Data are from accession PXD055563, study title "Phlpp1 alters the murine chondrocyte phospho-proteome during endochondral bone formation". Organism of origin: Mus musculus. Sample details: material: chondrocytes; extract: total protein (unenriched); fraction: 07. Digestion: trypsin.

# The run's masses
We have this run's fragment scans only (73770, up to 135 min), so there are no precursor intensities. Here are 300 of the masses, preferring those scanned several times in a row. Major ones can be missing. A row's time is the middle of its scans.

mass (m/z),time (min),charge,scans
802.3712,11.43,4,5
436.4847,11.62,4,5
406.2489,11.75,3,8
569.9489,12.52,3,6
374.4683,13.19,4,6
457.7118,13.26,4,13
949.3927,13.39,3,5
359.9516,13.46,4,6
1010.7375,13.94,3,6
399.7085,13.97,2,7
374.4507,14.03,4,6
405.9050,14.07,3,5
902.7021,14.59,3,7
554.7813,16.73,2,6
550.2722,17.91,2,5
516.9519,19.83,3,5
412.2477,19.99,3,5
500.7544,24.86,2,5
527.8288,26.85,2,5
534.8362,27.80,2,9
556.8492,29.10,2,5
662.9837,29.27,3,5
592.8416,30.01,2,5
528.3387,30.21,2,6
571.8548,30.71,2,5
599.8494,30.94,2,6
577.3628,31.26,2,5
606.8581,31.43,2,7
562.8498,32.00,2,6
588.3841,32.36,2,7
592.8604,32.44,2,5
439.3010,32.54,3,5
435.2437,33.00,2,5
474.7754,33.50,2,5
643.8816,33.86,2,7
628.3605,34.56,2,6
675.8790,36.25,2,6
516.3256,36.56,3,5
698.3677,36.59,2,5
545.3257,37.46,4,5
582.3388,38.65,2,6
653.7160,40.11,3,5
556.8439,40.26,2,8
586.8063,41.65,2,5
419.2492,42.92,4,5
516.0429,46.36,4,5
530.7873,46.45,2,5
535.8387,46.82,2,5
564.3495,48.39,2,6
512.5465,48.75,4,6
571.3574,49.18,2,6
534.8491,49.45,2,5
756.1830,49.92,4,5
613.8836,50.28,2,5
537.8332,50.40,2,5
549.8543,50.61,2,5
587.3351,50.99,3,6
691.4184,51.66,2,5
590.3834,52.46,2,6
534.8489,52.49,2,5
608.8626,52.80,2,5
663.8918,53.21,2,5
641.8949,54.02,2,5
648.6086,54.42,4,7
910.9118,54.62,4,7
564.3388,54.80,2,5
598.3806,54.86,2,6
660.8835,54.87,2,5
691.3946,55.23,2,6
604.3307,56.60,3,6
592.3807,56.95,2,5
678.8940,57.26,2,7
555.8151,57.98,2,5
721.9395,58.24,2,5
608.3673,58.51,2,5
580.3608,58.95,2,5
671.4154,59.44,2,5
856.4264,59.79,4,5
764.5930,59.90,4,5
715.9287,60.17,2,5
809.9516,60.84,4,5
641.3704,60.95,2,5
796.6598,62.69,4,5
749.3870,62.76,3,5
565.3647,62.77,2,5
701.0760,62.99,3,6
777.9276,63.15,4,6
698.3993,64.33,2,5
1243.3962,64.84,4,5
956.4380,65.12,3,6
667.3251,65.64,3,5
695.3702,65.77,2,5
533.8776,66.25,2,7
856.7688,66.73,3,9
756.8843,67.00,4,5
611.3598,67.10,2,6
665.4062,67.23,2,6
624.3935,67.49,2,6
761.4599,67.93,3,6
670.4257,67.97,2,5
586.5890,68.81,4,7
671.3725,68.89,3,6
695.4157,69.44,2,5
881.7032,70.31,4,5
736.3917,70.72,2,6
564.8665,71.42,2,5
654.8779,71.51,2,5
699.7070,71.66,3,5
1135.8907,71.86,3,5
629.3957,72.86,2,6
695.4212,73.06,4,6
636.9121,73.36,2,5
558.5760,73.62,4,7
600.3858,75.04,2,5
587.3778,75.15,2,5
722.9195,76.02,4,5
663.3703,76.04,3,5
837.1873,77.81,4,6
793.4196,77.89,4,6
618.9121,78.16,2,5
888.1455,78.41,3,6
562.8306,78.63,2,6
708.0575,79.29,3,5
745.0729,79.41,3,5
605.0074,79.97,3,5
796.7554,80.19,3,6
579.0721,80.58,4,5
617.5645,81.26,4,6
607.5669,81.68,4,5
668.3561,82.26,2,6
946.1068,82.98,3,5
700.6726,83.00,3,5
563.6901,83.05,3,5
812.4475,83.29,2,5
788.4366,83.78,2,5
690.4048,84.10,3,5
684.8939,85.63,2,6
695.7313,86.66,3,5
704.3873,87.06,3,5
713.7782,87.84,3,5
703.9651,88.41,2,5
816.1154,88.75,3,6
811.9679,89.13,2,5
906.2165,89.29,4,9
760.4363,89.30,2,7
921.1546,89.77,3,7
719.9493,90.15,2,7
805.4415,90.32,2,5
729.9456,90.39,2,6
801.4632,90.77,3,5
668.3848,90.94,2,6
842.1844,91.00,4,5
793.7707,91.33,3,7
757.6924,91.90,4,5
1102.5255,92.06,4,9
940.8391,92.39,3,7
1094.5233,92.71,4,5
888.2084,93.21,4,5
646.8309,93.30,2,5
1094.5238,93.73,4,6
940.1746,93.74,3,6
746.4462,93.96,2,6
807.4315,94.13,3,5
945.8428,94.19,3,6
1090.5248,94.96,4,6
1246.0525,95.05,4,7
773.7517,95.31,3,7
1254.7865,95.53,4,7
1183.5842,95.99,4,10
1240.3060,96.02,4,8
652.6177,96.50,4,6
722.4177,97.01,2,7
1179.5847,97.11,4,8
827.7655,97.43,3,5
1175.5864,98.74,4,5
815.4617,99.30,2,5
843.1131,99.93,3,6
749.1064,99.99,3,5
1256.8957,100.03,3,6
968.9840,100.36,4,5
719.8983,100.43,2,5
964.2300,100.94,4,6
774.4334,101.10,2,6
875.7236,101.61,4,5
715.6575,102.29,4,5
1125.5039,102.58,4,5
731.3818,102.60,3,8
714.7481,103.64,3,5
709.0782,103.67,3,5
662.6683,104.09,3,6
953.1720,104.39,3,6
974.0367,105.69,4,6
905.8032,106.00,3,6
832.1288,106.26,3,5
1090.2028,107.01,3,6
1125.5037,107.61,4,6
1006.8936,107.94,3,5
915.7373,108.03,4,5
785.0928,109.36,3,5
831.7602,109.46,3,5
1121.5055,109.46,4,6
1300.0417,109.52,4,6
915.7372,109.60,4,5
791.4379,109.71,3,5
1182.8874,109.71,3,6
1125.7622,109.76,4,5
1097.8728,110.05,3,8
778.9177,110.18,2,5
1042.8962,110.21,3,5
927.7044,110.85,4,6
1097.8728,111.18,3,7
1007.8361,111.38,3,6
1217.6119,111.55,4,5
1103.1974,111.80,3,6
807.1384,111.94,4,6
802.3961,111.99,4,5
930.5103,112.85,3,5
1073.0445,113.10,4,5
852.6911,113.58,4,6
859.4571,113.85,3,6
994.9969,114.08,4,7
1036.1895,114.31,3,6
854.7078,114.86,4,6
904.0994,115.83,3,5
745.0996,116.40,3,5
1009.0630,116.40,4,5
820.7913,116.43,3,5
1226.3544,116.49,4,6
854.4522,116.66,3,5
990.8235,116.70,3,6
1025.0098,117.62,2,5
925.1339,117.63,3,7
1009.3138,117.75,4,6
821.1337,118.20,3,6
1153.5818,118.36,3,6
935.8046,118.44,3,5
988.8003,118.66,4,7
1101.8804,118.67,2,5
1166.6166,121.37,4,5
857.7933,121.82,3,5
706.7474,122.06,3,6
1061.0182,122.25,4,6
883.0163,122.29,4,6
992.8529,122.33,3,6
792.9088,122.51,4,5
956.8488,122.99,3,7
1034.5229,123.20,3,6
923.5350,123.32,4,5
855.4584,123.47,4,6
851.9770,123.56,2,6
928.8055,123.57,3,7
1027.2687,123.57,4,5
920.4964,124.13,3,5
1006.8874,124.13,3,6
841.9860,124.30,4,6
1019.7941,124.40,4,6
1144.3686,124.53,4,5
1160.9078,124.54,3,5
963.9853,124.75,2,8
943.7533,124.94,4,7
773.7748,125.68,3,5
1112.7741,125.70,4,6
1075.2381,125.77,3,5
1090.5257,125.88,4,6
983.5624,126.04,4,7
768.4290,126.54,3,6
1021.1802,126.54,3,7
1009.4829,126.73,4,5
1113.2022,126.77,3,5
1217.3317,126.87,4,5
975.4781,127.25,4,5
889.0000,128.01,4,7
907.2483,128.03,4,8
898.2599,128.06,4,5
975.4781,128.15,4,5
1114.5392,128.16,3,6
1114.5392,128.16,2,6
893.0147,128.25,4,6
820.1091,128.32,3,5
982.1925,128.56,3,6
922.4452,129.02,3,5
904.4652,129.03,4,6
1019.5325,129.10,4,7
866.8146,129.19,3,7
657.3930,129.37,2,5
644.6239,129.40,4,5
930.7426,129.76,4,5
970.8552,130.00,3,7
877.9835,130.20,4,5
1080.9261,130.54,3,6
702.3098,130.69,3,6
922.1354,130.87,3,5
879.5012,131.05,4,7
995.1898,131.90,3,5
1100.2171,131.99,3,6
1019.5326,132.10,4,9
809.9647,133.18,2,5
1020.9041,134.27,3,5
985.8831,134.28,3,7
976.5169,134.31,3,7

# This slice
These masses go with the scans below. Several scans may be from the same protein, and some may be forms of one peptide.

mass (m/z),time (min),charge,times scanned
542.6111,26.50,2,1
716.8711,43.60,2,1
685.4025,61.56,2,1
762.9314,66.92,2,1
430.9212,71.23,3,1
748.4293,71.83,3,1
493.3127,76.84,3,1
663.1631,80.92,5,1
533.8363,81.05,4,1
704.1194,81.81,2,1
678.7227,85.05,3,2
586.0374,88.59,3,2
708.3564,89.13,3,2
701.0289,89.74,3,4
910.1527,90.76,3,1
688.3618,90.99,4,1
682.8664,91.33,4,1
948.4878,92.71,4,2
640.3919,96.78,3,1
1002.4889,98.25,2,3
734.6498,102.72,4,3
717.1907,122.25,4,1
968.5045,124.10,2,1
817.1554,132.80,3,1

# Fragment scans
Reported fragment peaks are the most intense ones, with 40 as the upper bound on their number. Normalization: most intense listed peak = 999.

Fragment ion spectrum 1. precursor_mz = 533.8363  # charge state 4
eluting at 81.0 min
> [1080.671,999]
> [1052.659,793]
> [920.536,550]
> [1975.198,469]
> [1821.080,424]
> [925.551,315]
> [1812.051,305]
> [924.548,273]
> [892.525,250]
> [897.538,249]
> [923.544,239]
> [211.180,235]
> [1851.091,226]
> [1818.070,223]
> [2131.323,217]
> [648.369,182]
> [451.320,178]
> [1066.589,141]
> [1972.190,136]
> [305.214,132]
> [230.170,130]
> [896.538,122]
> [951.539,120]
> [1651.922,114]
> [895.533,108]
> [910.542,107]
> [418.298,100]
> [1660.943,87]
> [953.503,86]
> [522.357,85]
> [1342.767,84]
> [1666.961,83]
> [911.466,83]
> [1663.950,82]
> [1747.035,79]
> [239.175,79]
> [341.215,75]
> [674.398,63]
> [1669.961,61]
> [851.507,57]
Possible identities: not identified

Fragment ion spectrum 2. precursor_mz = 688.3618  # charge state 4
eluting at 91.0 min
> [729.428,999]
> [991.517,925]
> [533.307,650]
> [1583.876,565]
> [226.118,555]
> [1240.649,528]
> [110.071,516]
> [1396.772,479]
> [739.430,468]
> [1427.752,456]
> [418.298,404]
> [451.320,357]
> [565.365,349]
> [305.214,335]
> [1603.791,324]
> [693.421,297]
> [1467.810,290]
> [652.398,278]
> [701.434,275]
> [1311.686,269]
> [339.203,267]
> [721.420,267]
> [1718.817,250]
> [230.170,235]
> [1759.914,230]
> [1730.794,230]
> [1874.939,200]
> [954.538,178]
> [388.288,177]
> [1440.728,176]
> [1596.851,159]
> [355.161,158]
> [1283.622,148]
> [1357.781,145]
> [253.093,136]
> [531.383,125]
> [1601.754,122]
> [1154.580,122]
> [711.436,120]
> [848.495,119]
Possible identities:
  (+304.21)-LFSSHDYEAPQEITLGANK(+304.21) with a sodium ion in place of a proton (+21.982 Da); the site is not settled [0.90]
From: Peptidyl-prolyl cis-trans isomerase FKBP10 (Fkbp10, Q61576)
Annotated peaks:
> [729.428,999] ?
> [991.517,925] b6
> [533.307,650] ?
> [1583.876,565] ?
> [226.118,555] int. PQ
> [1240.649,528] ?
> [110.071,516] imm H
> [1396.772,479] y10
> [739.430,468] b4
> [1427.752,456] ?
> [418.298,404] b1
> [451.320,357] y1
> [565.365,349] b2
> [305.214,335] tag ion
> [1603.791,324] ?
> [693.421,297] y4
> [1467.810,290] y11
> [652.398,278] b3
> [701.434,275] ?
> [1311.686,269] ?
> [339.203,267] ?
> [721.420,267] b4-H2O
> [1718.817,250] ?
> [230.170,235] ?
> [1759.914,230] y13
> [1730.794,230] b12
> [1874.939,200] y14
> [954.538,178] ?
> [388.288,177] ?
> [1440.728,176] ?
> [1596.851,159] y12
> [355.161,158] ?
> [1283.622,148] b8
> [1357.781,145] ?
> [253.093,136] int. HD
> [531.383,125] ?
> [1601.754,122] ?
> [1154.580,122] b7
> [711.436,120] a4
> [848.495,119] ?

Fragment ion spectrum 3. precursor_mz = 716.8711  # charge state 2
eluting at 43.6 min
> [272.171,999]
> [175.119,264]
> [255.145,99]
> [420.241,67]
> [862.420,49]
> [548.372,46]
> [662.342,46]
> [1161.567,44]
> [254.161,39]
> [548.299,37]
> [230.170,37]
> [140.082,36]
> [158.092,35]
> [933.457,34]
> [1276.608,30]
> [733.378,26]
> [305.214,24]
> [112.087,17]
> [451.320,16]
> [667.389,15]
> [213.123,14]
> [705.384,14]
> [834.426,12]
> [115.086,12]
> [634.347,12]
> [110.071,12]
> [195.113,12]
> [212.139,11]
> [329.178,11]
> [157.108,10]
Possible identities:
  (+304.21)-DQNAEALDPR [0.99]
From: Ankyrin repeat domain-containing protein 13A (Ankrd13a, Q80UP5)
Annotated peaks:
> [272.171,999] y2
> [175.119,264] y1
> [255.145,99] y2-NH3
> [420.241,67] b1
> [862.420,49] b5
> [548.372,46] ?
> [662.342,46] b3
> [1161.567,44] b8
> [254.161,39] y2-H2O
> [548.299,37] b2
> [230.170,37] ?
> [140.082,36] ?
> [158.092,35] y1-NH3
> [933.457,34] b6
> [1276.608,30] ?
> [733.378,26] b4
> [305.214,24] tag ion
> [112.087,17] imm R-NH3
> [451.320,16] ?
> [667.389,15] ?
> [213.123,14] ?
> [705.384,14] a4
> [834.426,12] a5
> [115.086,12] ?
> [634.347,12] a3
> [110.071,12] ?
> [195.113,12] ?
> [212.139,11] ?
> [329.178,11] ?
> [157.108,10] y1-H2O

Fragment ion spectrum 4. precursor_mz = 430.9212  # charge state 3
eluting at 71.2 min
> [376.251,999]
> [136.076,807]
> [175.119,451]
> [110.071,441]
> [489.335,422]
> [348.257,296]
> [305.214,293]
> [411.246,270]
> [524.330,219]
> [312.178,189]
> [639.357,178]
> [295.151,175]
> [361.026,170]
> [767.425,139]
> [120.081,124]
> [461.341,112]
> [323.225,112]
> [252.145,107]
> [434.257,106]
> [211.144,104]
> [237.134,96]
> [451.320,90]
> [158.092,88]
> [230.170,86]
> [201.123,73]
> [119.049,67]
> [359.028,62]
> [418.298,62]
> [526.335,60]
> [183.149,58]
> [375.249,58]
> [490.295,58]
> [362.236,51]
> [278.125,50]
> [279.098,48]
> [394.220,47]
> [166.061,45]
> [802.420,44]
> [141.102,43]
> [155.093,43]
Possible identities:
  (+304.21)-AIYDIVHR [0.99]
From: Dermatan-sulfate epimerase (Dse, Q8BLI4)
Annotated peaks:
> [376.251,999] b1
> [136.076,807] imm Y
> [175.119,451] y1
> [110.071,441] imm H
> [489.335,422] b2
> [348.257,296] a1
> [305.214,293] tag ion
> [411.246,270] y3
> [524.330,219] y4
> [312.178,189] y2
> [639.357,178] y5
> [295.151,175] y2-NH3
> [361.026,170] ?
> [767.425,139] b4
> [120.081,124] ?
> [461.341,112] a2
> [323.225,112] ?
> [252.145,107] ?
> [434.257,106] ?
> [211.144,104] ?
> [237.134,96] int. VH
> [451.320,90] ?
> [158.092,88] y1-NH3
> [230.170,86] ?
> [201.123,73] ?
> [119.049,67] ?
> [359.028,62] ?
> [418.298,62] ?
> [526.335,60] ?
> [183.149,58] ?
> [375.249,58] ?
> [490.295,58] ?
> [362.236,51] ?
> [278.125,50] ?
> [279.098,48] int. YD
> [394.220,47] y3-NH3
> [166.061,45] ?
> [802.420,44] y6
> [141.102,43] ?
> [155.093,43] ?

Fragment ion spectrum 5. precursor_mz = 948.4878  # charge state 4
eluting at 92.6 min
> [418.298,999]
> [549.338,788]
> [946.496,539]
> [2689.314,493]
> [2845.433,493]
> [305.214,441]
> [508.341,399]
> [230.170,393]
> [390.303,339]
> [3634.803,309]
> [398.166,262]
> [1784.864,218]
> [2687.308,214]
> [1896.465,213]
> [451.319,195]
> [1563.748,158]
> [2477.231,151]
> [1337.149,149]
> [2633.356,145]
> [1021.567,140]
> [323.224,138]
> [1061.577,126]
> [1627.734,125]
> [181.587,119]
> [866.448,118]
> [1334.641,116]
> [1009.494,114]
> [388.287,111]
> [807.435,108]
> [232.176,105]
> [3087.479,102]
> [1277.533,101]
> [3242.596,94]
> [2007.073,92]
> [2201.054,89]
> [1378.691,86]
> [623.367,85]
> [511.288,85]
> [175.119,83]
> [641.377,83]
Possible identities:
  (+304.21)-LMPGQDPDK(+304.21)TISDMFQNQDRNQDGK(+304.21) [0.90]
From: Peptidyl-prolyl cis-trans isomerase FKBP10 (Fkbp10, Q61576)
Annotated peaks:
> [418.298,999] b1
> [549.338,788] b2
> [946.496,539] b6
> [2689.314,493] ?
> [2845.433,493] y19
> [305.214,441] tag ion
> [508.341,399] y2
> [230.170,393] ?
> [390.303,339] a1
> [3634.803,309] ?
> [398.166,262] int. PGQD
> [1784.864,218] y12
> [2687.308,214] ?
> [1896.465,213] ?
> [451.319,195] y1
> [1563.748,158] ?
> [2477.231,151] ?
> [1337.149,149] ?
> [2633.356,145] y17
> [1021.567,140] y6
> [323.224,138] ?
> [1061.577,126] ?
> [1627.734,125] ?
> [181.587,119] ?
> [866.448,118] ?
> [1334.641,116] ?
> [1009.494,114] ?
> [388.287,111] ?
> [807.435,108] ?
> [232.176,105] ?
> [3087.479,102] ?
> [1277.533,101] ?
> [3242.596,94] y23
> [2007.073,92] b13
> [2201.054,89] y16
> [1378.691,86] y9
> [623.367,85] y3
> [511.288,85] y6++
> [175.119,83] ?
> [641.377,83] ?

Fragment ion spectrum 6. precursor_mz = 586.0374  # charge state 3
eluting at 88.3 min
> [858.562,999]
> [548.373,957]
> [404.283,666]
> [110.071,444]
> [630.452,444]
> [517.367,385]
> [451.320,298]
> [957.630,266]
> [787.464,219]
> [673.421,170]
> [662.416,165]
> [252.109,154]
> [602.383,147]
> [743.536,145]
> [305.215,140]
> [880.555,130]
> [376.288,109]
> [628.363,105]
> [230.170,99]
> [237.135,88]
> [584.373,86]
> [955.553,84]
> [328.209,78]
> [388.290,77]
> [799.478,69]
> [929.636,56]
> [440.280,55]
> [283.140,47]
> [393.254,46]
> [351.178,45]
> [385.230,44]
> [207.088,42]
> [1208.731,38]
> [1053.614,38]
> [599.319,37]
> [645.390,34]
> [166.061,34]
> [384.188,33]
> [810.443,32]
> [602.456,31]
Possible identities:
  (+304.21)-VLLLDVHNPK(+304.21) [0.99]
From: Peptidyl-prolyl cis-trans isomerase FKBP10 (Fkbp10, Q61576)
Annotated peaks:
> [858.562,999] b5
> [548.373,957] y2
> [404.283,666] b1
> [110.071,444] imm H
> [630.452,444] b3
> [517.367,385] b2
> [451.320,298] y1
> [957.630,266] b6
> [787.464,219] ?
> [673.421,170] ?
> [662.416,165] y3
> [252.109,154] int. HN
> [602.383,147] ?
> [743.536,145] b4
> [305.215,140] tag ion
> [880.555,130] ?
> [376.288,109] a1
> [628.363,105] ?
> [230.170,99] ?
> [237.135,88] int. VH
> [584.373,86] ?
> [955.553,84] ?
> [328.209,78] ?
> [388.290,77] ?
> [799.478,69] y4
> [929.636,56] a6
> [440.280,55] ?
> [283.140,47] ?
> [393.254,46] ?
> [351.178,45] int. VHN
> [385.230,44] ?
> [207.088,42] ?
> [1208.731,38] b8
> [1053.614,38] ?
> [599.319,37] ?
> [645.390,34] y3-NH3
> [166.061,34] ?
> [384.188,33] ?
> [810.443,32] ?
> [602.456,31] a3

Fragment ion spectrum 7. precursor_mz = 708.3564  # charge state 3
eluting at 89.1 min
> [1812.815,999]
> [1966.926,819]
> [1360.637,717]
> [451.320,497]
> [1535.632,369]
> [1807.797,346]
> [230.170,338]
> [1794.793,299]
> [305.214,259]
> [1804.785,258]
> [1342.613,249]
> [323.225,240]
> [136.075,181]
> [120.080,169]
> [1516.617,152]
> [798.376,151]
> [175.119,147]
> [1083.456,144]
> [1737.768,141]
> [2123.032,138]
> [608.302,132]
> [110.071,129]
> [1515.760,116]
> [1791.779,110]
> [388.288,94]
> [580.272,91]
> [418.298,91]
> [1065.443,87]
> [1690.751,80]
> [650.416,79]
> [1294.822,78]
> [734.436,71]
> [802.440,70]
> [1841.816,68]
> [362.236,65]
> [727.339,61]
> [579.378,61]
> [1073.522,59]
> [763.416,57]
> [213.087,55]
Possible identities: no reliable match

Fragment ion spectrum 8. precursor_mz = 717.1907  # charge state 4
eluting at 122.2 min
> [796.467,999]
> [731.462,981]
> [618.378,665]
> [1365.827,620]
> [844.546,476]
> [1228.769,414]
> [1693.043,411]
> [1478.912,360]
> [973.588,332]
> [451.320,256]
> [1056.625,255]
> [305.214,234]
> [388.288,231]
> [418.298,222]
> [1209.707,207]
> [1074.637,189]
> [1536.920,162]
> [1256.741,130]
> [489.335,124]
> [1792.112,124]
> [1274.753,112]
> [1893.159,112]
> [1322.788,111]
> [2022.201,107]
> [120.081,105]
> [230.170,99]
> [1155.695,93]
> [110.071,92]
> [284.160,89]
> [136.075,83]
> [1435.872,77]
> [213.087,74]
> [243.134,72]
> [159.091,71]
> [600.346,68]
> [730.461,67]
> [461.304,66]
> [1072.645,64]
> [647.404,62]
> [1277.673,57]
Possible identities:
  (+304.21)-IAELLETVTLIHK(+304.21)PVSLQPR [0.99]
From: Ubiquitin carboxyl-terminal hydrolase 10 (Usp10, P52479)
Annotated peaks:
> [796.467,999] y7
> [731.462,981] b4
> [618.378,665] b3
> [1365.827,620] y9
> [844.546,476] b5
> [1228.769,414] y8
> [1693.043,411] y12
> [1478.912,360] y10
> [973.588,332] b6
> [451.320,256] ?
> [1056.625,255] b7-H2O
> [305.214,234] tag ion
> [388.288,231] ?
> [418.298,222] b1
> [1209.707,207] ?
> [1074.637,189] b7
> [1536.920,162] ?
> [1256.741,130] b9-H2O
> [489.335,124] b2
> [1792.112,124] y13
> [1274.753,112] b9
> [1893.159,112] y14
> [1322.788,111] ?
> [2022.201,107] y15
> [120.081,105] ?
> [230.170,99] ?
> [1155.695,93] b8-H2O
> [110.071,92] imm H
> [284.160,89] int. PVS
> [136.075,83] ?
> [1435.872,77] ?
> [213.087,74] ?
> [243.134,72] int. EL
> [159.091,71] ?
> [600.346,68] y5
> [730.461,67] ?
> [461.304,66] ?
> [1072.645,64] ?
> [647.404,62] ?
> [1277.673,57] ?

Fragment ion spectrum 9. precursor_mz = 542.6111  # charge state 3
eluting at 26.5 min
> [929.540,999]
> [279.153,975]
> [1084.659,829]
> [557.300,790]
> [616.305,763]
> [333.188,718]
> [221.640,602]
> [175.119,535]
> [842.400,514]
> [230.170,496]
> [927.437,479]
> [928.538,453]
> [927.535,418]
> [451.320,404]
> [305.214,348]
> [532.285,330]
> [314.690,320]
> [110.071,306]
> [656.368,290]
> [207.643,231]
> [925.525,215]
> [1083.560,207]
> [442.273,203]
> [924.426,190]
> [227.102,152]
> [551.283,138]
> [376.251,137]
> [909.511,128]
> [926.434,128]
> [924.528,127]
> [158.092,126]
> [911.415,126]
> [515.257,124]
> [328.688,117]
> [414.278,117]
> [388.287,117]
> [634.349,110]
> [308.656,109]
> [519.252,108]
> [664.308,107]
Possible identities:
  (+304.21)-HDVQPEPADGTR [0.99]
From: Metal transporter CNNM3 (Cnnm3, Q32NY4)
Annotated peaks:
> [929.540,999] ?
> [279.153,975] b2++
> [1084.659,829] ?
> [557.300,790] b2
> [616.305,763] y6
> [333.188,718] y3
> [221.640,602] b1++
> [175.119,535] y1
> [842.400,514] y8
> [230.170,496] ?
> [927.437,479] ?
> [928.538,453] ?
> [927.535,418] ?
> [451.320,404] ?
> [305.214,348] tag ion
> [532.285,330] ?
> [314.690,320] ?
> [110.071,306] imm H
> [656.368,290] b3
> [207.643,231] ?
> [925.525,215] ?
> [1083.560,207] ?
> [442.273,203] b1
> [924.426,190] ?
> [227.102,152] int. PE
> [551.283,138] ?
> [376.251,137] ?
> [909.511,128] ?
> [926.434,128] ?
> [924.528,127] ?
> [158.092,126] y1-NH3
> [911.415,126] ?
> [515.257,124] ?
> [328.688,117] b3++
> [414.278,117] a1
> [388.287,117] ?
> [634.349,110] ?
> [308.656,109] y6++
> [519.252,108] y5
> [664.308,107] ?

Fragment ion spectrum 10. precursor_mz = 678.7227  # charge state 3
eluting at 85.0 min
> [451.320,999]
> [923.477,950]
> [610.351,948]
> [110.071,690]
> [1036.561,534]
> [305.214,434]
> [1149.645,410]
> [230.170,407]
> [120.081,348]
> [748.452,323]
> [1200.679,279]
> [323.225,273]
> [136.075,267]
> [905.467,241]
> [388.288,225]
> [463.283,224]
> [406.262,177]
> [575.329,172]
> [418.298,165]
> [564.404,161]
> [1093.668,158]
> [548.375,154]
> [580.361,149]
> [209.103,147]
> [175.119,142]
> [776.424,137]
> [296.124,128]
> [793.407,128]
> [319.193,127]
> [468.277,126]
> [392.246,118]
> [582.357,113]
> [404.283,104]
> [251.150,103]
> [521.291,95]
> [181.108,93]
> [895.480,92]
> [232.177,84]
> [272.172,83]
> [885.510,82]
Possible identities:
  (+304.21)-SAFPSEILHAPEK(+304.21) [0.99]
From: Epoxide hydrolase 1 (Ephx1, Q9D379)
Annotated peaks:
> [451.320,999] y1
> [923.477,950] b6
> [610.351,948] b3
> [110.071,690] imm H
> [1036.561,534] b7
> [305.214,434] tag ion
> [1149.645,410] b8
> [230.170,407] ?
> [120.081,348] imm F
> [748.452,323] y4
> [1200.679,279] ?
> [323.225,273] ?
> [136.075,267] ?
> [905.467,241] b6-H2O
> [388.288,225] ?
> [463.283,224] b2
> [406.262,177] ?
> [575.329,172] ?
> [418.298,165] ?
> [564.404,161] ?
> [1093.668,158] y7-H2O
> [548.375,154] ?
> [580.361,149] y2
> [209.103,147] int. HA
> [175.119,142] ?
> [776.424,137] b5-H2O
> [296.124,128] ?
> [793.407,128] ?
> [319.193,127] ?
> [468.277,126] ?
> [392.246,118] b1
> [582.357,113] a3
> [404.283,104] ?
> [251.150,103] int. LH
> [521.291,95] ?
> [181.108,93] int. HA-CO
> [895.480,92] a6
> [232.177,84] ?
> [272.172,83] ?
> [885.510,82] y5

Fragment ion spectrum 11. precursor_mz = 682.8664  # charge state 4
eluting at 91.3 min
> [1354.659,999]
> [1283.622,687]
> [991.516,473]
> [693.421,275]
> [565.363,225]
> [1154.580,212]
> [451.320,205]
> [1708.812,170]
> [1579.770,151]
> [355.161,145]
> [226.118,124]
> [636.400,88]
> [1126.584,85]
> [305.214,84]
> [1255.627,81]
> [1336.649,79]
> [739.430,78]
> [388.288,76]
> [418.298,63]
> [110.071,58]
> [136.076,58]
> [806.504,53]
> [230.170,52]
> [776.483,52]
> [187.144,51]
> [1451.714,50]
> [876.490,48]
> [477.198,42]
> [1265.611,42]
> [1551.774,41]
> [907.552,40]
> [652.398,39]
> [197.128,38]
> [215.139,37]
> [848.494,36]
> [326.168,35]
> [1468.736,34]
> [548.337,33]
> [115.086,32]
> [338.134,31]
Against scan 2, this peptide measures about 21.98 Da lighter. Shared peaks include scan 2's b2, b3, b4, b6, b7, b8, y1 and y4. Moved by the same mass: scan 2's b12 to 1708.812.
Possible identities:
  (+304.21)-LFSSHDYEAPQEITLGANK(+304.21) [0.99]
From: Peptidyl-prolyl cis-trans isomerase FKBP10 (Fkbp10, Q61576)
Annotated peaks:
> [1354.659,999] b9
> [1283.622,687] b8
> [991.516,473] b6
> [693.421,275] y4
> [565.363,225] b2
> [1154.580,212] b7
> [451.320,205] y1
> [1708.812,170] b12
> [1579.770,151] b11
> [355.161,145] int. PQE
> [226.118,124] int. PQ
> [636.400,88] y3
> [1126.584,85] a7
> [305.214,84] tag ion
> [1255.627,81] a8
> [1336.649,79] b9-H2O
> [739.430,78] b4
> [388.288,76] ?
> [418.298,63] b1
> [110.071,58] imm H
> [136.076,58] imm Y
> [806.504,53] y5
> [230.170,52] ?
> [776.483,52] ?
> [187.144,51] int. IT-CO
> [1451.714,50] b10
> [876.490,48] b5
> [477.198,42] ?
> [1265.611,42] b8-H2O
> [1551.774,41] a11
> [907.552,40] y6
> [652.398,39] b3
> [197.128,38] int. IT-H2O
> [215.139,37] int. IT
> [848.494,36] a5
> [326.168,35] ?
> [1468.736,34] ?
> [548.337,33] y2-NH3
> [115.086,32] ?
> [338.134,31] ?

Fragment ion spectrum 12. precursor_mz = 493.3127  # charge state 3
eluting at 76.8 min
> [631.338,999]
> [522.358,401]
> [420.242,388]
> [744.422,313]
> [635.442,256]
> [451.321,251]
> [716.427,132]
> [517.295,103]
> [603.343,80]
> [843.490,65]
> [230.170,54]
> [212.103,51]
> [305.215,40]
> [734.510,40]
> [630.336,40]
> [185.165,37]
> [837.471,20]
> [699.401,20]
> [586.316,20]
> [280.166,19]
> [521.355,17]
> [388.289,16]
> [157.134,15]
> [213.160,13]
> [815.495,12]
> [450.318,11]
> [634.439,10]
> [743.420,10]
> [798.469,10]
Possible identities:
  (+304.21)-DPNIVIAK(+304.21) [0.99]
From: Protein disulfide-isomerase A3 (Pdia3, P27773)
Annotated peaks:
> [631.338,999] b3
> [522.358,401] y2
> [420.242,388] b1
> [744.422,313] b4
> [635.442,256] y3
> [451.321,251] y1
> [716.427,132] a4
> [517.295,103] b2
> [603.343,80] a3
> [843.490,65] b5
> [230.170,54] ?
> [212.103,51] int. PN
> [305.215,40] tag ion
> [734.510,40] y4
> [630.336,40] ?
> [185.165,37] int. IV-CO
> [837.471,20] ?
> [699.401,20] ?
> [586.316,20] ?
> [280.166,19] ?
> [521.355,17] ?
> [388.289,16] ?
> [157.134,15] ?
> [213.160,13] int. IV
> [815.495,12] a5
> [450.318,11] ?
> [634.439,10] ?
> [743.420,10] ?
> [798.469,10] ?

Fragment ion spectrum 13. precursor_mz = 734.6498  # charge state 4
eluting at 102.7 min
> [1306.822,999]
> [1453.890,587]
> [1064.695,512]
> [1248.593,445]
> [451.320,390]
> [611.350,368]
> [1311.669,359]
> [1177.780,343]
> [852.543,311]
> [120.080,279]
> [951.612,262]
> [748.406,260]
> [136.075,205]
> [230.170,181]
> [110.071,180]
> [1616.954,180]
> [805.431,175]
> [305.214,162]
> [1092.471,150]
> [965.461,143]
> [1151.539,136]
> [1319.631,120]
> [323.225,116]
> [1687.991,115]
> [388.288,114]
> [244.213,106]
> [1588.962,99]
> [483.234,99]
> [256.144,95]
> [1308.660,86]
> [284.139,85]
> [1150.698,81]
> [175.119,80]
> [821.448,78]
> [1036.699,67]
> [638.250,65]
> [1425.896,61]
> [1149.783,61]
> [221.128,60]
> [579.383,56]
Possible identities:
  (+304.21)-K(+304.21)DVLIEFYAPWC(+57.02)GHC(+57.02)K(+304.21) [0.99]
From: Protein disulfide-isomerase A3 (Pdia3, P27773) (or a close relative)
Annotated peaks:
> [1306.822,999] b6
> [1453.890,587] b7
> [1064.695,512] b4
> [1248.593,445] y7
> [451.320,390] y1
> [611.350,368] y2
> [1311.669,359] ?
> [1177.780,343] b5
> [852.543,311] b2
> [120.080,279] imm F
> [951.612,262] b3
> [748.406,260] y3
> [136.075,205] imm Y
> [230.170,181] ?
> [110.071,180] imm H
> [1616.954,180] b8
> [805.431,175] y4
> [305.214,162] tag ion
> [1092.471,150] ?
> [965.461,143] y5
> [1151.539,136] y6
> [1319.631,120] y8
> [323.225,116] ?
> [1687.991,115] b9
> [388.288,114] ?
> [244.213,106] ?
> [1588.962,99] a8
> [483.234,99] y5++
> [256.144,95] int. PW-CO
> [1308.660,86] ?
> [284.139,85] int. PW
> [1150.698,81] ?
> [175.119,80] ?
> [821.448,78] ?
> [1036.699,67] a4
> [638.250,65] int. PWC(+57.02)GH
> [1425.896,61] a7
> [1149.783,61] a5
> [221.128,60] ?
> [579.383,56] ?

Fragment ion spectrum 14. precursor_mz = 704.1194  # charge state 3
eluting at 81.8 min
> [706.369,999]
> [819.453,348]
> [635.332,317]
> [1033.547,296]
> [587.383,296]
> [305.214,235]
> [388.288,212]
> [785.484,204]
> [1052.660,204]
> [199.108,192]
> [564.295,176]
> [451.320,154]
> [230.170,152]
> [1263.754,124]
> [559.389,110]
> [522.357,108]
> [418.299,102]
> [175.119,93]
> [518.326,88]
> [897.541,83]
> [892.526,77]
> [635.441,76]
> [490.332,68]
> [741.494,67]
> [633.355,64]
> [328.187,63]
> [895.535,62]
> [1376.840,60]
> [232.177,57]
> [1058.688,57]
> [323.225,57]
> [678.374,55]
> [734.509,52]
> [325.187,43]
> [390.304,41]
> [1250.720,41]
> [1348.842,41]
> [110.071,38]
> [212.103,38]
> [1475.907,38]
Relative to scan 12, this peptide measures about 632.42 Da heavier. Recurring here: scan 12's y1, y2, y3 and y4. Shifted by that mass: that scan's b1 to 1052.660 (b4 here), b3 to 1263.754 (b6 here), b4 to 1376.840 (b7 here), b5 to 1475.907 (b8 here).
Possible identities:
  (+304.21)-LSK(+304.21)DPNIVIAK(+304.21) [0.99]
From: Protein disulfide-isomerase A3 (Pdia3, P27773)
Annotated peaks:
> [706.369,999] ?
> [819.453,348] ?
> [635.332,317] ?
> [1033.547,296] ?
> [587.383,296] ?
> [305.214,235] tag ion
> [388.288,212] ?
> [785.484,204] ?
> [1052.660,204] b4
> [199.108,192] ?
> [564.295,176] ?
> [451.320,154] y1
> [230.170,152] ?
> [1263.754,124] b6
> [559.389,110] ?
> [522.357,108] y2
> [418.299,102] b1
> [175.119,93] ?
> [518.326,88] b4-NH3++
> [897.541,83] ?
> [892.526,77] ?
> [635.441,76] y3
> [490.332,68] ?
> [741.494,67] ?
> [633.355,64] ?
> [328.187,63] ?
> [895.535,62] ?
> [1376.840,60] b7
> [232.177,57] ?
> [1058.688,57] y7
> [323.225,57] ?
> [678.374,55] ?
> [734.509,52] y4
> [325.187,43] ?
> [390.304,41] a1
> [1250.720,41] ?
> [1348.842,41] a7
> [110.071,38] ?
> [212.103,38] ?
> [1475.907,38] b8

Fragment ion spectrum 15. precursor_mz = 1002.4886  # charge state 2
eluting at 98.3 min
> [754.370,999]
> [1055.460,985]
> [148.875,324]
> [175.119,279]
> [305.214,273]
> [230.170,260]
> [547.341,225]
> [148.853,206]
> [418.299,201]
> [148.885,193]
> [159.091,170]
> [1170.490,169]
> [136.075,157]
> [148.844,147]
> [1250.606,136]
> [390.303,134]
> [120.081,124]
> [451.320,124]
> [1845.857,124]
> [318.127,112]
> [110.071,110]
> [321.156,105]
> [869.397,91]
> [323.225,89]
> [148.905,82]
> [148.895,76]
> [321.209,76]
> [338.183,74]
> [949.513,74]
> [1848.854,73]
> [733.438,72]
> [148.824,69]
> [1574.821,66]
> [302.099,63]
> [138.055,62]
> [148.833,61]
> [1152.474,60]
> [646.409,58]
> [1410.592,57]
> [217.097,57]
Possible identities:
  (+304.21)-LEVSTN(+0.98)GEDWMVYR [0.99]
From: Neuropilin-2 (Nrp2, O35375)
Annotated peaks:
> [754.370,999] y5
> [1055.460,985] y8
> [148.875,324] ?
> [175.119,279] y1
> [305.214,273] tag ion
> [230.170,260] ?
> [547.341,225] b2
> [148.853,206] ?
> [418.299,201] b1
> [148.885,193] ?
> [159.091,170] imm W
> [1170.490,169] y9
> [136.075,157] imm Y
> [148.844,147] ?
> [1250.606,136] b9
> [390.303,134] a1
> [120.081,124] ?
> [451.320,124] ?
> [1845.857,124] ?
> [318.127,112] int. WM
> [110.071,110] ?
> [321.156,105] y2-NH3
> [869.397,91] y6
> [323.225,89] ?
> [148.905,82] ?
> [148.895,76] ?
> [321.209,76] ?
> [338.183,74] y2
> [949.513,74] b6
> [1848.854,73] ?
> [733.438,72] b4
> [148.824,69] ?
> [1574.821,66] ?
> [302.099,63] int. N(+0.98)GE
> [138.055,62] ?
> [148.833,61] ?
> [1152.474,60] y9-H2O
> [646.409,58] b3
> [1410.592,57] ?
> [217.097,57] ?

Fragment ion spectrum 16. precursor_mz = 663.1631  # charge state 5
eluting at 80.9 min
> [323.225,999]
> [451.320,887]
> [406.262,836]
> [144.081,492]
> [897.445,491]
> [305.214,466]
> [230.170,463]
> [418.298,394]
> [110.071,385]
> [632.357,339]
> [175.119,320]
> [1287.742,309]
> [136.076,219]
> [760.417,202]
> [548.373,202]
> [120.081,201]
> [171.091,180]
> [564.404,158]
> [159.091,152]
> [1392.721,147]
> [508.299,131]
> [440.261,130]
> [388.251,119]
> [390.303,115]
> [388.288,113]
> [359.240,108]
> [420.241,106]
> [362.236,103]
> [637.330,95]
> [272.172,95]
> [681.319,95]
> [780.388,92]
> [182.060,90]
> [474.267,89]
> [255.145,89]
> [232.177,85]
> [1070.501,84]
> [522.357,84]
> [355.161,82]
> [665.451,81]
Possible identities: no peptide assigned

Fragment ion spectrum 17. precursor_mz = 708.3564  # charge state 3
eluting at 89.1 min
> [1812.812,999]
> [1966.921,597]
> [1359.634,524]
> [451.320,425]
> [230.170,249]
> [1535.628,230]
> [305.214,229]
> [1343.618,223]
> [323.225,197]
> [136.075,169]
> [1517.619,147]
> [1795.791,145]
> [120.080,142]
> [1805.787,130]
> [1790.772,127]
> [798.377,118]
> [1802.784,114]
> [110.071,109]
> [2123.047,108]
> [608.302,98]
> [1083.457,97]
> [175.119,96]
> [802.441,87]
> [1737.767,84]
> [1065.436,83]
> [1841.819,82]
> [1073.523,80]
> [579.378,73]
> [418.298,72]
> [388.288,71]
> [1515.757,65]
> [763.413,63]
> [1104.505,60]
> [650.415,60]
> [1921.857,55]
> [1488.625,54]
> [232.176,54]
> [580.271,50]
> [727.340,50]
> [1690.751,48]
Possible identities: unassigned

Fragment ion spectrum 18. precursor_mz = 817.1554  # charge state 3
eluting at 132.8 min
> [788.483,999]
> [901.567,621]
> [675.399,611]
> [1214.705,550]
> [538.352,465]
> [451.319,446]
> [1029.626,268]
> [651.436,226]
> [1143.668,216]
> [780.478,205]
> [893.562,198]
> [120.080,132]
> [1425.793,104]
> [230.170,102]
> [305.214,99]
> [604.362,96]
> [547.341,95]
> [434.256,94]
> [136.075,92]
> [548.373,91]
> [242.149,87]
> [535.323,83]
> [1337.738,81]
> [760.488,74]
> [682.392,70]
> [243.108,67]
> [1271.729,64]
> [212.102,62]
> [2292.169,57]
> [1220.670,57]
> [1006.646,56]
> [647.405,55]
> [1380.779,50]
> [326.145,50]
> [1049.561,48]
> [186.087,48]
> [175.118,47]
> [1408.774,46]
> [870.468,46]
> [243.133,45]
Possible identities:
  (+304.21)-EIGAILQNAGTAILELSK(+304.21) [0.99]
From: Mediator of RNA polymerase II transcription subunit 11 (Med11, Q9D8C6)
Annotated peaks:
> [788.483,999] b5
> [901.567,621] b6
> [675.399,611] b4
> [1214.705,550] b9
> [538.352,465] y2
> [451.319,446] y1
> [1029.626,268] b7
> [651.436,226] y3
> [1143.668,216] b8
> [780.478,205] y4
> [893.562,198] y5
> [120.080,132] ?
> [1425.793,104] b12-H2O
> [230.170,102] ?
> [305.214,99] tag ion
> [604.362,96] b3
> [547.341,95] b2
> [434.256,94] b1
> [136.075,92] ?
> [548.373,91] ?
> [242.149,87] int. LQ
> [535.323,83] ?
> [1337.738,81] ?
> [760.488,74] a5
> [682.392,70] ?
> [243.108,67] int. QN
> [1271.729,64] b10
> [212.102,62] ?
> [2292.169,57] ?
> [1220.670,57] ?
> [1006.646,56] y6
> [647.405,55] a4
> [1380.779,50] ?
> [326.145,50] ?
> [1049.561,48] ?
> [186.087,48] int. NA
> [175.118,47] ?
> [1408.774,46] ?
> [870.468,46] ?
> [243.133,45] int. LE

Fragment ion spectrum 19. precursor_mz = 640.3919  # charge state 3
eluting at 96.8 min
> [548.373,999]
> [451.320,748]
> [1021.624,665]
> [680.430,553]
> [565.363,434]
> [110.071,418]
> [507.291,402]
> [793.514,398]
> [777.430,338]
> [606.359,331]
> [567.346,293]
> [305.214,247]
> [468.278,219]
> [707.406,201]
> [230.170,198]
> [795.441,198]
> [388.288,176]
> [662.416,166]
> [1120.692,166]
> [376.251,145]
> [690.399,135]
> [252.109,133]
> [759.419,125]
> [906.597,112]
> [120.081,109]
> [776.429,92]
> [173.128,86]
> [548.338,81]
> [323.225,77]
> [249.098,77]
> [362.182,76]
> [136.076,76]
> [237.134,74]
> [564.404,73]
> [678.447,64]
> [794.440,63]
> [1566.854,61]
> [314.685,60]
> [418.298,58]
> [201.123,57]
Relative to scan 6, the neutral mass is about 163.06 Da heavier. Shared peaks include that scan's y1, y2 and y3. Moved by the same mass: that scan's b1 to 567.346 (b2 here), b2 to 680.430 (b3 here), b3 to 793.514 (b4 here), b4 to 906.597 (b5 here), b5 to 1021.624 (b6 here).
Possible identities:
  (+304.21)-YVLLLDVHNPK(+304.21) [0.99]
From: Peptidyl-prolyl cis-trans isomerase FKBP10 (Fkbp10, Q61576)
Annotated peaks:
> [548.373,999] y2
> [451.320,748] y1
> [1021.624,665] b6
> [680.430,553] b3
> [565.363,434] ?
> [110.071,418] imm H
> [507.291,402] y6++
> [793.514,398] b4
> [777.430,338] ?
> [606.359,331] ?
> [567.346,293] b2
> [305.214,247] tag ion
> [468.278,219] b1
> [707.406,201] ?
> [230.170,198] ?
> [795.441,198] ?
> [388.288,176] ?
> [662.416,166] y3
> [1120.692,166] b7
> [376.251,145] ?
> [690.399,135] ?
> [252.109,133] int. HN
> [759.419,125] ?
> [906.597,112] b5
> [120.081,109] ?
> [776.429,92] ?
> [173.128,86] ?
> [548.338,81] ?
> [323.225,77] ?
> [249.098,77] ?
> [362.182,76] ?
> [136.076,76] imm Y
> [237.134,74] int. VH
> [564.404,73] ?
> [678.447,64] ?
> [794.440,63] ?
> [1566.854,61] ?
> [314.685,60] ?
> [418.298,58] ?
> [201.123,57] ?

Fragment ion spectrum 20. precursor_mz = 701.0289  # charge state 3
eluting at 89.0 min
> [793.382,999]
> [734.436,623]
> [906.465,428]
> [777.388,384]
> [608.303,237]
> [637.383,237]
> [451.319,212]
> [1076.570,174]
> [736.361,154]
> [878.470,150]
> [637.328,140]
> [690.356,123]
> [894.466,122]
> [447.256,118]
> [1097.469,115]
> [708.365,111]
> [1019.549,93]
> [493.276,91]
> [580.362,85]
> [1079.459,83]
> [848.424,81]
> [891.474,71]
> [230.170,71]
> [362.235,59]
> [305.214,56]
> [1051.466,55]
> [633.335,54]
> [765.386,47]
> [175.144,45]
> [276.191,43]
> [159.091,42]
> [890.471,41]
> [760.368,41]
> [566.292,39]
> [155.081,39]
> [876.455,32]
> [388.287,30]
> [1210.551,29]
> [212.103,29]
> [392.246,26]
Possible identities:
  (+304.21)-GMDQGLLGMC(+57.02)PGEK(+304.21) [0.99]
From: Peptidyl-prolyl cis-trans isomerase FKBP10 (Fkbp10, Q61576)
Annotated peaks:
> [793.382,999] b5
> [734.436,623] y4
> [906.465,428] b6
> [777.388,384] ?
> [608.303,237] b3
> [637.383,237] y3
> [451.319,212] y1
> [1076.570,174] b8
> [736.361,154] b4
> [878.470,150] a6
> [637.328,140] ?
> [690.356,123] ?
> [894.466,122] y5
> [447.256,118] ?
> [1097.469,115] ?
> [708.365,111] a4
> [1019.549,93] b7
> [493.276,91] b2
> [580.362,85] y2
> [1079.459,83] ?
> [848.424,81] ?
> [891.474,71] ?
> [230.170,71] ?
> [362.235,59] b1
> [305.214,56] tag ion
> [1051.466,55] ?
> [633.335,54] ?
> [765.386,47] a5
> [175.144,45] ?
> [276.191,43] ?
> [159.091,42] ?
> [890.471,41] ?
> [760.368,41] ?
> [566.292,39] ?
> [155.081,39] int. PG
> [876.455,32] y5-H2O
> [388.287,30] ?
> [1210.551,29] ?
> [212.103,29] ?
> [392.246,26] ?

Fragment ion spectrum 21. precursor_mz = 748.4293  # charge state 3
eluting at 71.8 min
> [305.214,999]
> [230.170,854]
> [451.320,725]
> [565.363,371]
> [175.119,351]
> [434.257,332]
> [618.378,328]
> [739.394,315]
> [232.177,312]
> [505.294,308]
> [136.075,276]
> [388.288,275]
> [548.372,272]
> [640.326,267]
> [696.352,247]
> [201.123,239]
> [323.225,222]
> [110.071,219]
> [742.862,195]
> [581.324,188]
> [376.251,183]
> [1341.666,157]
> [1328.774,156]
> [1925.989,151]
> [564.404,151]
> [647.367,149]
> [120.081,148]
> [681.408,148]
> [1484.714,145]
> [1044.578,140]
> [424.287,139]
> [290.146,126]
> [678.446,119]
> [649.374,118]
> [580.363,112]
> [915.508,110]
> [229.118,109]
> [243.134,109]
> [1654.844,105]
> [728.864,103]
Possible identities:
  (+304.21)-FEDK(+304.21)TVAYTEK(+304.21) [0.98]
From: Protein disulfide-isomerase A3 (Pdia3, P27773)
Annotated peaks:
> [305.214,999] tag ion
> [230.170,854] ?
> [451.320,725] y1
> [565.363,371] ?
> [175.119,351] ?
> [434.257,332] ?
> [618.378,328] ?
> [739.394,315] ?
> [232.177,312] ?
> [505.294,308] ?
> [136.075,276] imm Y
> [388.288,275] ?
> [548.372,272] ?
> [640.326,267] ?
> [696.352,247] b3
> [201.123,239] ?
> [323.225,222] ?
> [110.071,219] ?
> [742.862,195] ?
> [581.324,188] b2
> [376.251,183] ?
> [1341.666,157] ?
> [1328.774,156] b6
> [1925.989,151] ?
> [564.404,151] ?
> [647.367,149] ?
> [120.081,148] imm F
> [681.408,148] y3
> [1484.714,145] ?
> [1044.578,140] ?
> [424.287,139] a1
> [290.146,126] ?
> [678.446,119] ?
> [649.374,118] ?
> [580.363,112] y2
> [915.508,110] y5
> [229.118,109] ?
> [243.134,109] ?
> [1654.844,105] ?
> [728.864,103] ?

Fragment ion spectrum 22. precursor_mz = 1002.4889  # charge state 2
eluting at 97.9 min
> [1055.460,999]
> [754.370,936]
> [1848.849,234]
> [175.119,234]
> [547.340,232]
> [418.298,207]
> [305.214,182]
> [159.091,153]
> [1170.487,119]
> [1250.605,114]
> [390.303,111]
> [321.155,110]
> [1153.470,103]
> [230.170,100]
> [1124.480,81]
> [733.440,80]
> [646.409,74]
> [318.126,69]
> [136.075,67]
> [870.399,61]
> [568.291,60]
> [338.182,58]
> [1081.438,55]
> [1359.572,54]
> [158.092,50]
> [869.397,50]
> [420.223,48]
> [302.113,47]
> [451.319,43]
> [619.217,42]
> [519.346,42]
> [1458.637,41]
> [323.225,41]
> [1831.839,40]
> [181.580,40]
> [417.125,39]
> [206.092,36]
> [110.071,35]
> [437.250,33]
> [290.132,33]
Same precursor as scan 15 and at about the same time. Shared peaks include that scan's b4, b9, y1, y2, y5, y6, y8 and y9.
Possible identities:
  (+304.21)-LEVSTN(+0.98)GEDWMVYR [0.99]
From: Neuropilin-2 (Nrp2, O35375)
Annotated peaks:
> [1055.460,999] y8
> [754.370,936] y5
> [1848.849,234] ?
> [175.119,234] y1
> [547.340,232] b2
> [418.298,207] b1
> [305.214,182] tag ion
> [159.091,153] imm W
> [1170.487,119] y9
> [1250.605,114] b9
> [390.303,111] a1
> [321.155,110] y2-NH3
> [1153.470,103] y9-NH3
> [230.170,100] ?
> [1124.480,81] ?
> [733.440,80] b4
> [646.409,74] b3
> [318.126,69] int. WM
> [136.075,67] imm Y
> [870.399,61] ?
> [568.291,60] y4
> [338.182,58] y2
> [1081.438,55] ?
> [1359.572,54] ?
> [158.092,50] y1-NH3
> [869.397,50] y6
> [420.223,48] y3-NH3
> [302.113,47] int. DW
> [451.319,43] ?
> [619.217,42] ?
> [519.346,42] a2
> [1458.637,41] ?
> [323.225,41] ?
> [1831.839,40] ?
> [181.580,40] ?
> [417.125,39] int. N(+0.98)GED
> [206.092,36] ?
> [110.071,35] ?
> [437.250,33] y3
> [290.132,33] int. WM-CO

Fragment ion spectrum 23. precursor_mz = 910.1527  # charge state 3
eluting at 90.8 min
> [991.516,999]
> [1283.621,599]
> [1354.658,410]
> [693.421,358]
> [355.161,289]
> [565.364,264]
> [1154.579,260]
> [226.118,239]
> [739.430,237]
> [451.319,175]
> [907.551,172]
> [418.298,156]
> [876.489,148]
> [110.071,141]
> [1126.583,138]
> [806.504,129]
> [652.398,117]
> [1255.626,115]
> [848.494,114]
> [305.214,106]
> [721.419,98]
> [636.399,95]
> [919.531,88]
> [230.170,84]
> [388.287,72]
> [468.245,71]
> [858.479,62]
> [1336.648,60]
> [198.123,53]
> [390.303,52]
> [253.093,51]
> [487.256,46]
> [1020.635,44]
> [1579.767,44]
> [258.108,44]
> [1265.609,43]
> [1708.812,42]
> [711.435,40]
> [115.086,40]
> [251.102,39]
The same neutral mass as scan 11, in a different charge state. The peaks in common include scan 11's b9, b11, b12, y1, y3, y4, y5 and y6.
Possible identities:
  (+304.21)-LFSSHDYEAPQEITLGANK(+304.21) [0.99]
From: Peptidyl-prolyl cis-trans isomerase FKBP10 (Fkbp10, Q61576)
Annotated peaks:
> [991.516,999] b6
> [1283.621,599] b8
> [1354.658,410] b9
> [693.421,358] y4
> [355.161,289] int. PQE
> [565.364,264] b2
> [1154.579,260] b7
> [226.118,239] int. PQ
> [739.430,237] b4
> [451.319,175] y1
> [907.551,172] y6
> [418.298,156] b1
> [876.489,148] b5
> [110.071,141] imm H
> [1126.583,138] a7
> [806.504,129] y5
> [652.398,117] b3
> [1255.626,115] a8
> [848.494,114] a5
> [305.214,106] tag ion
> [721.419,98] b4-H2O
> [636.399,95] y3
> [919.531,88] ?
> [230.170,84] ?
> [388.287,72] ?
> [468.245,71] int. PQEI
> [858.479,62] b5-H2O
> [1336.648,60] b9-H2O
> [198.123,53] int. PQ-CO
> [390.303,52] a1
> [253.093,51] int. HD
> [487.256,46] b6-H2O++
> [1020.635,44] y7
> [1579.767,44] b11
> [258.108,44] int. QE
> [1265.609,43] b8-H2O
> [1708.812,42] b12
> [711.435,40] a4
> [115.086,40] ?
> [251.102,39] ?

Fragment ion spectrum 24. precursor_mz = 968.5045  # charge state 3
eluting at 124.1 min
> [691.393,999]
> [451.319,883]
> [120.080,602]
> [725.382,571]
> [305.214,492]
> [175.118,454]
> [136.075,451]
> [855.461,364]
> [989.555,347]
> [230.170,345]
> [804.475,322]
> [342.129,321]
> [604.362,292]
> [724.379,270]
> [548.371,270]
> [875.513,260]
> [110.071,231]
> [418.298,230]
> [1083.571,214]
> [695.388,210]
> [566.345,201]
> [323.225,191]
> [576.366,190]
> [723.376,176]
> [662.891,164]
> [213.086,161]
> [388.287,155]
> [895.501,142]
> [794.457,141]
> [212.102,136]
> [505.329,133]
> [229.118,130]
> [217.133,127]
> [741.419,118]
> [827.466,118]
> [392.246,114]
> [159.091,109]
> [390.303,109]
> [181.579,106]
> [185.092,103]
Possible identities:
  (+304.21)-SLADLANFTPFPDEWTVEDK(+304.21) [0.99]
From: REST corepressor 2 (Rcor2, Q8C796)
Annotated peaks:
> [691.393,999] b4
> [451.319,883] y1
> [120.080,602] imm F
> [725.382,571] ?
> [305.214,492] tag ion
> [175.118,454] ?
> [136.075,451] ?
> [855.461,364] ?
> [989.555,347] b7
> [230.170,345] ?
> [804.475,322] b5
> [342.129,321] int. PDE
> [604.362,292] ?
> [724.379,270] ?
> [548.371,270] a3
> [875.513,260] b6
> [110.071,231] ?
> [418.298,230] ?
> [1083.571,214] ?
> [695.388,210] y3
> [566.345,201] y2
> [323.225,191] ?
> [576.366,190] b3
> [723.376,176] ?
> [662.891,164] ?
> [213.086,161] int. PD
> [388.287,155] ?
> [895.501,142] y5
> [794.457,141] y4
> [212.102,136] ?
> [505.329,133] b2
> [229.118,130] int. DL
> [217.133,127] ?
> [741.419,118] ?
> [827.466,118] ?
> [392.246,114] b1
> [159.091,109] imm W
> [390.303,109] ?
> [181.579,106] ?
> [185.092,103] int. PD-CO

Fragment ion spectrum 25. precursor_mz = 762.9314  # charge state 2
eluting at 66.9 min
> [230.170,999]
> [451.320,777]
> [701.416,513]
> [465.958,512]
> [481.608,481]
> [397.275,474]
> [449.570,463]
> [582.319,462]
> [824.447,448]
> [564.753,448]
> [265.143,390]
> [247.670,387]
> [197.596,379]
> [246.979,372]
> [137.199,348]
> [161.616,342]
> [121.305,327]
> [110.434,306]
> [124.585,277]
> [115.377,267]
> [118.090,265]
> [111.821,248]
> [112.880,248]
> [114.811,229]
Possible identities: not identified

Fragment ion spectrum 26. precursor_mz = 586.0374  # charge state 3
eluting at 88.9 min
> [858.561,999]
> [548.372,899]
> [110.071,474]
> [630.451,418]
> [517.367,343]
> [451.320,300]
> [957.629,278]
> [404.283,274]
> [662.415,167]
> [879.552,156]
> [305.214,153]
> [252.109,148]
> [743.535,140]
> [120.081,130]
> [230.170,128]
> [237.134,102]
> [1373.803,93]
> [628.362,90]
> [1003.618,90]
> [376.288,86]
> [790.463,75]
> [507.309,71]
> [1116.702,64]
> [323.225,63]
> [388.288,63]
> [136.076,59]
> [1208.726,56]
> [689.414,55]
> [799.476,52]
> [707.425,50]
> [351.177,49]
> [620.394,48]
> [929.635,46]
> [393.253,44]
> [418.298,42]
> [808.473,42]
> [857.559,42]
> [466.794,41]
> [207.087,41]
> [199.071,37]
Same precursor as scan 6. Shared peaks include scan 6's b4, b5, b6, b8, y1, y2, y3 and y4.
Possible identities:
  (+304.21)-VLLLDVHNPK(+304.21) [0.99]
From: Peptidyl-prolyl cis-trans isomerase FKBP10 (Fkbp10, Q61576)
Annotated peaks:
> [858.561,999] b5
> [548.372,899] y2
> [110.071,474] imm H
> [630.451,418] b3
> [517.367,343] b2
> [451.320,300] y1
> [957.629,278] b6
> [404.283,274] b1
> [662.415,167] y3
> [879.552,156] ?
> [305.214,153] tag ion
> [252.109,148] int. HN
> [743.535,140] b4
> [120.081,130] ?
> [230.170,128] ?
> [237.134,102] int. VH
> [1373.803,93] ?
> [628.362,90] ?
> [1003.618,90] ?
> [376.288,86] a1
> [790.463,75] ?
> [507.309,71] ?
> [1116.702,64] ?
> [323.225,63] ?
> [388.288,63] ?
> [136.076,59] ?
> [1208.726,56] b8
> [689.414,55] ?
> [799.476,52] y4
> [707.425,50] ?
> [351.177,49] int. VHN
> [620.394,48] ?
> [929.635,46] a6
> [393.253,44] ?
> [418.298,42] ?
> [808.473,42] ?
> [857.559,42] ?
> [466.794,41] ?
> [207.087,41] ?
> [199.071,37] ?

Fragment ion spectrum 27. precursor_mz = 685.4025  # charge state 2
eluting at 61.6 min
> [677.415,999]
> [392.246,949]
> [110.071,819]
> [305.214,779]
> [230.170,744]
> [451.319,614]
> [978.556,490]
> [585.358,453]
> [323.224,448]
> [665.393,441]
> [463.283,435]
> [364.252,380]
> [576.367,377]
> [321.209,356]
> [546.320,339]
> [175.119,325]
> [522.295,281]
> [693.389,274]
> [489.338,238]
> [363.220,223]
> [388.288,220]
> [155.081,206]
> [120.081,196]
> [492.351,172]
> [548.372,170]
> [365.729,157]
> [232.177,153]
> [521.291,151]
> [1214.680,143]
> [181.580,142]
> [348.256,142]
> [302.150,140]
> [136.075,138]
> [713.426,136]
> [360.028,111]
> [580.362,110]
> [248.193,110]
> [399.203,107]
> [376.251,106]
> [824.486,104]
Possible identities:
  (+304.21)-SPGFPEK(+304.21) [0.99]
From: Neuropilin-2 (Nrp2, O35375) (or a close relative)
Annotated peaks:
> [677.415,999] y3
> [392.246,949] b1
> [110.071,819] ?
> [305.214,779] tag ion
> [230.170,744] ?
> [451.319,614] y1
> [978.556,490] y6
> [585.358,453] ?
> [323.224,448] ?
> [665.393,441] a4
> [463.283,435] ?
> [364.252,380] a1
> [576.367,377] ?
> [321.209,356] ?
> [546.320,339] b3
> [175.119,325] ?
> [522.295,281] ?
> [693.389,274] b4
> [489.338,238] ?
> [363.220,223] ?
> [388.288,220] ?
> [155.081,206] ?
> [120.081,196] imm F
> [492.351,172] ?
> [548.372,170] ?
> [365.729,157] ?
> [232.177,153] ?
> [521.291,151] ?
> [1214.680,143] ?
> [181.580,142] ?
> [348.256,142] ?
> [302.150,140] int. PGF
> [136.075,138] ?
> [713.426,136] ?
> [360.028,111] ?
> [580.362,110] y2
> [248.193,110] ?
> [399.203,107] int. PGFP
> [376.251,106] ?
> [824.486,104] y4

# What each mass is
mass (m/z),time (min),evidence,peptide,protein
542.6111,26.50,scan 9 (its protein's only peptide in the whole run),(+304.21)-HDVQPEPADGTR,Cnnm3 (rests on one peptide)
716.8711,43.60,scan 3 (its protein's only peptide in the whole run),(+304.21)-DQNAEALDPR,Ankrd13a (rests on one peptide)
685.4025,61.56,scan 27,(+304.21)-SPGFPEK(+304.21),Nrp2 (or a close relative)
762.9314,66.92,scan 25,unlabelled,-
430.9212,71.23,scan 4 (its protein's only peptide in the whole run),(+304.21)-AIYDIVHR,Dse (rests on one peptide)
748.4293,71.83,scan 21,(+304.21)-FEDK(+304.21)TVAYTEK(+304.21),Pdia3
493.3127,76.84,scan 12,(+304.21)-DPNIVIAK(+304.21),Pdia3
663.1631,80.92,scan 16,unlabelled,-
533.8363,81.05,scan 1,unlabelled,-
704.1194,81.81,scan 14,(+304.21)-LSK(+304.21)DPNIVIAK(+304.21),Pdia3
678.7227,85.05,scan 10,(+304.21)-SAFPSEILHAPEK(+304.21),Ephx1
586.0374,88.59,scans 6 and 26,(+304.21)-VLLLDVHNPK(+304.21),Fkbp10
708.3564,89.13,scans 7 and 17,unlabelled,-
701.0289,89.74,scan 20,(+304.21)-GMDQGLLGMC(+57.02)PGEK(+304.21),Fkbp10
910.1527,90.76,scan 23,(+304.21)-LFSSHDYEAPQEITLGANK(+304.21),Fkbp10
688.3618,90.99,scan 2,(+304.21)-LFSSHDYEAPQEITLGANK(+304.21) + a sodium ion in place of a proton (+21.982 Da) (site open),Fkbp10
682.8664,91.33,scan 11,(+304.21)-LFSSHDYEAPQEITLGANK(+304.21),Fkbp10
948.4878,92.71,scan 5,(+304.21)-LMPGQDPDK(+304.21)TISDMFQNQDRNQDGK(+304.21),Fkbp10
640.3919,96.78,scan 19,(+304.21)-YVLLLDVHNPK(+304.21),Fkbp10
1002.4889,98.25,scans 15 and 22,(+304.21)-LEVSTN(+0.98)GEDWMVYR,Nrp2
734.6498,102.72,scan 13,(+304.21)-K(+304.21)DVLIEFYAPWC(+57.02)GHC(+57.02)K(+304.21),Pdia3 (or a close relative)
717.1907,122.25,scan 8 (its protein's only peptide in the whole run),(+304.21)-IAELLETVTLIHK(+304.21)PVSLQPR,Usp10 (rests on one peptide)
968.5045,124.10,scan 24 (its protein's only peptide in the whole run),(+304.21)-SLADLANFTPFPDEWTVEDK(+304.21),Rcor2 (rests on one peptide)
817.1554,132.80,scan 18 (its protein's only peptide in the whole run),(+304.21)-EIGAILQNAGTAILELSK(+304.21),Med11 (rests on one peptide)

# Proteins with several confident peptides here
- Scans 2, 5, 6, 11, 19, 20, 23 and 26: 5 peptides of Peptidyl-prolyl cis-trans isomerase FKBP10 (Fkbp10, Q61576). These scans cover residues 212-225, 254-264, 415-433 and 536-560 of its 581 residues.
- Scans 12, 13, 14 and 21: 4 peptides of Protein disulfide-isomerase A3 (Pdia3, P27773). These scans cover residues 215-225, 395-410 and 423-433 of its 505 residues. 1 of the peptides could also come from a close relative.
- Scans 15, 22 and 27: 2 peptides of Neuropilin-2 (Nrp2, O35375). These scans cover residues 162-168 and 363-376 of its 931 residues. 1 of the peptides could also come from a close relative.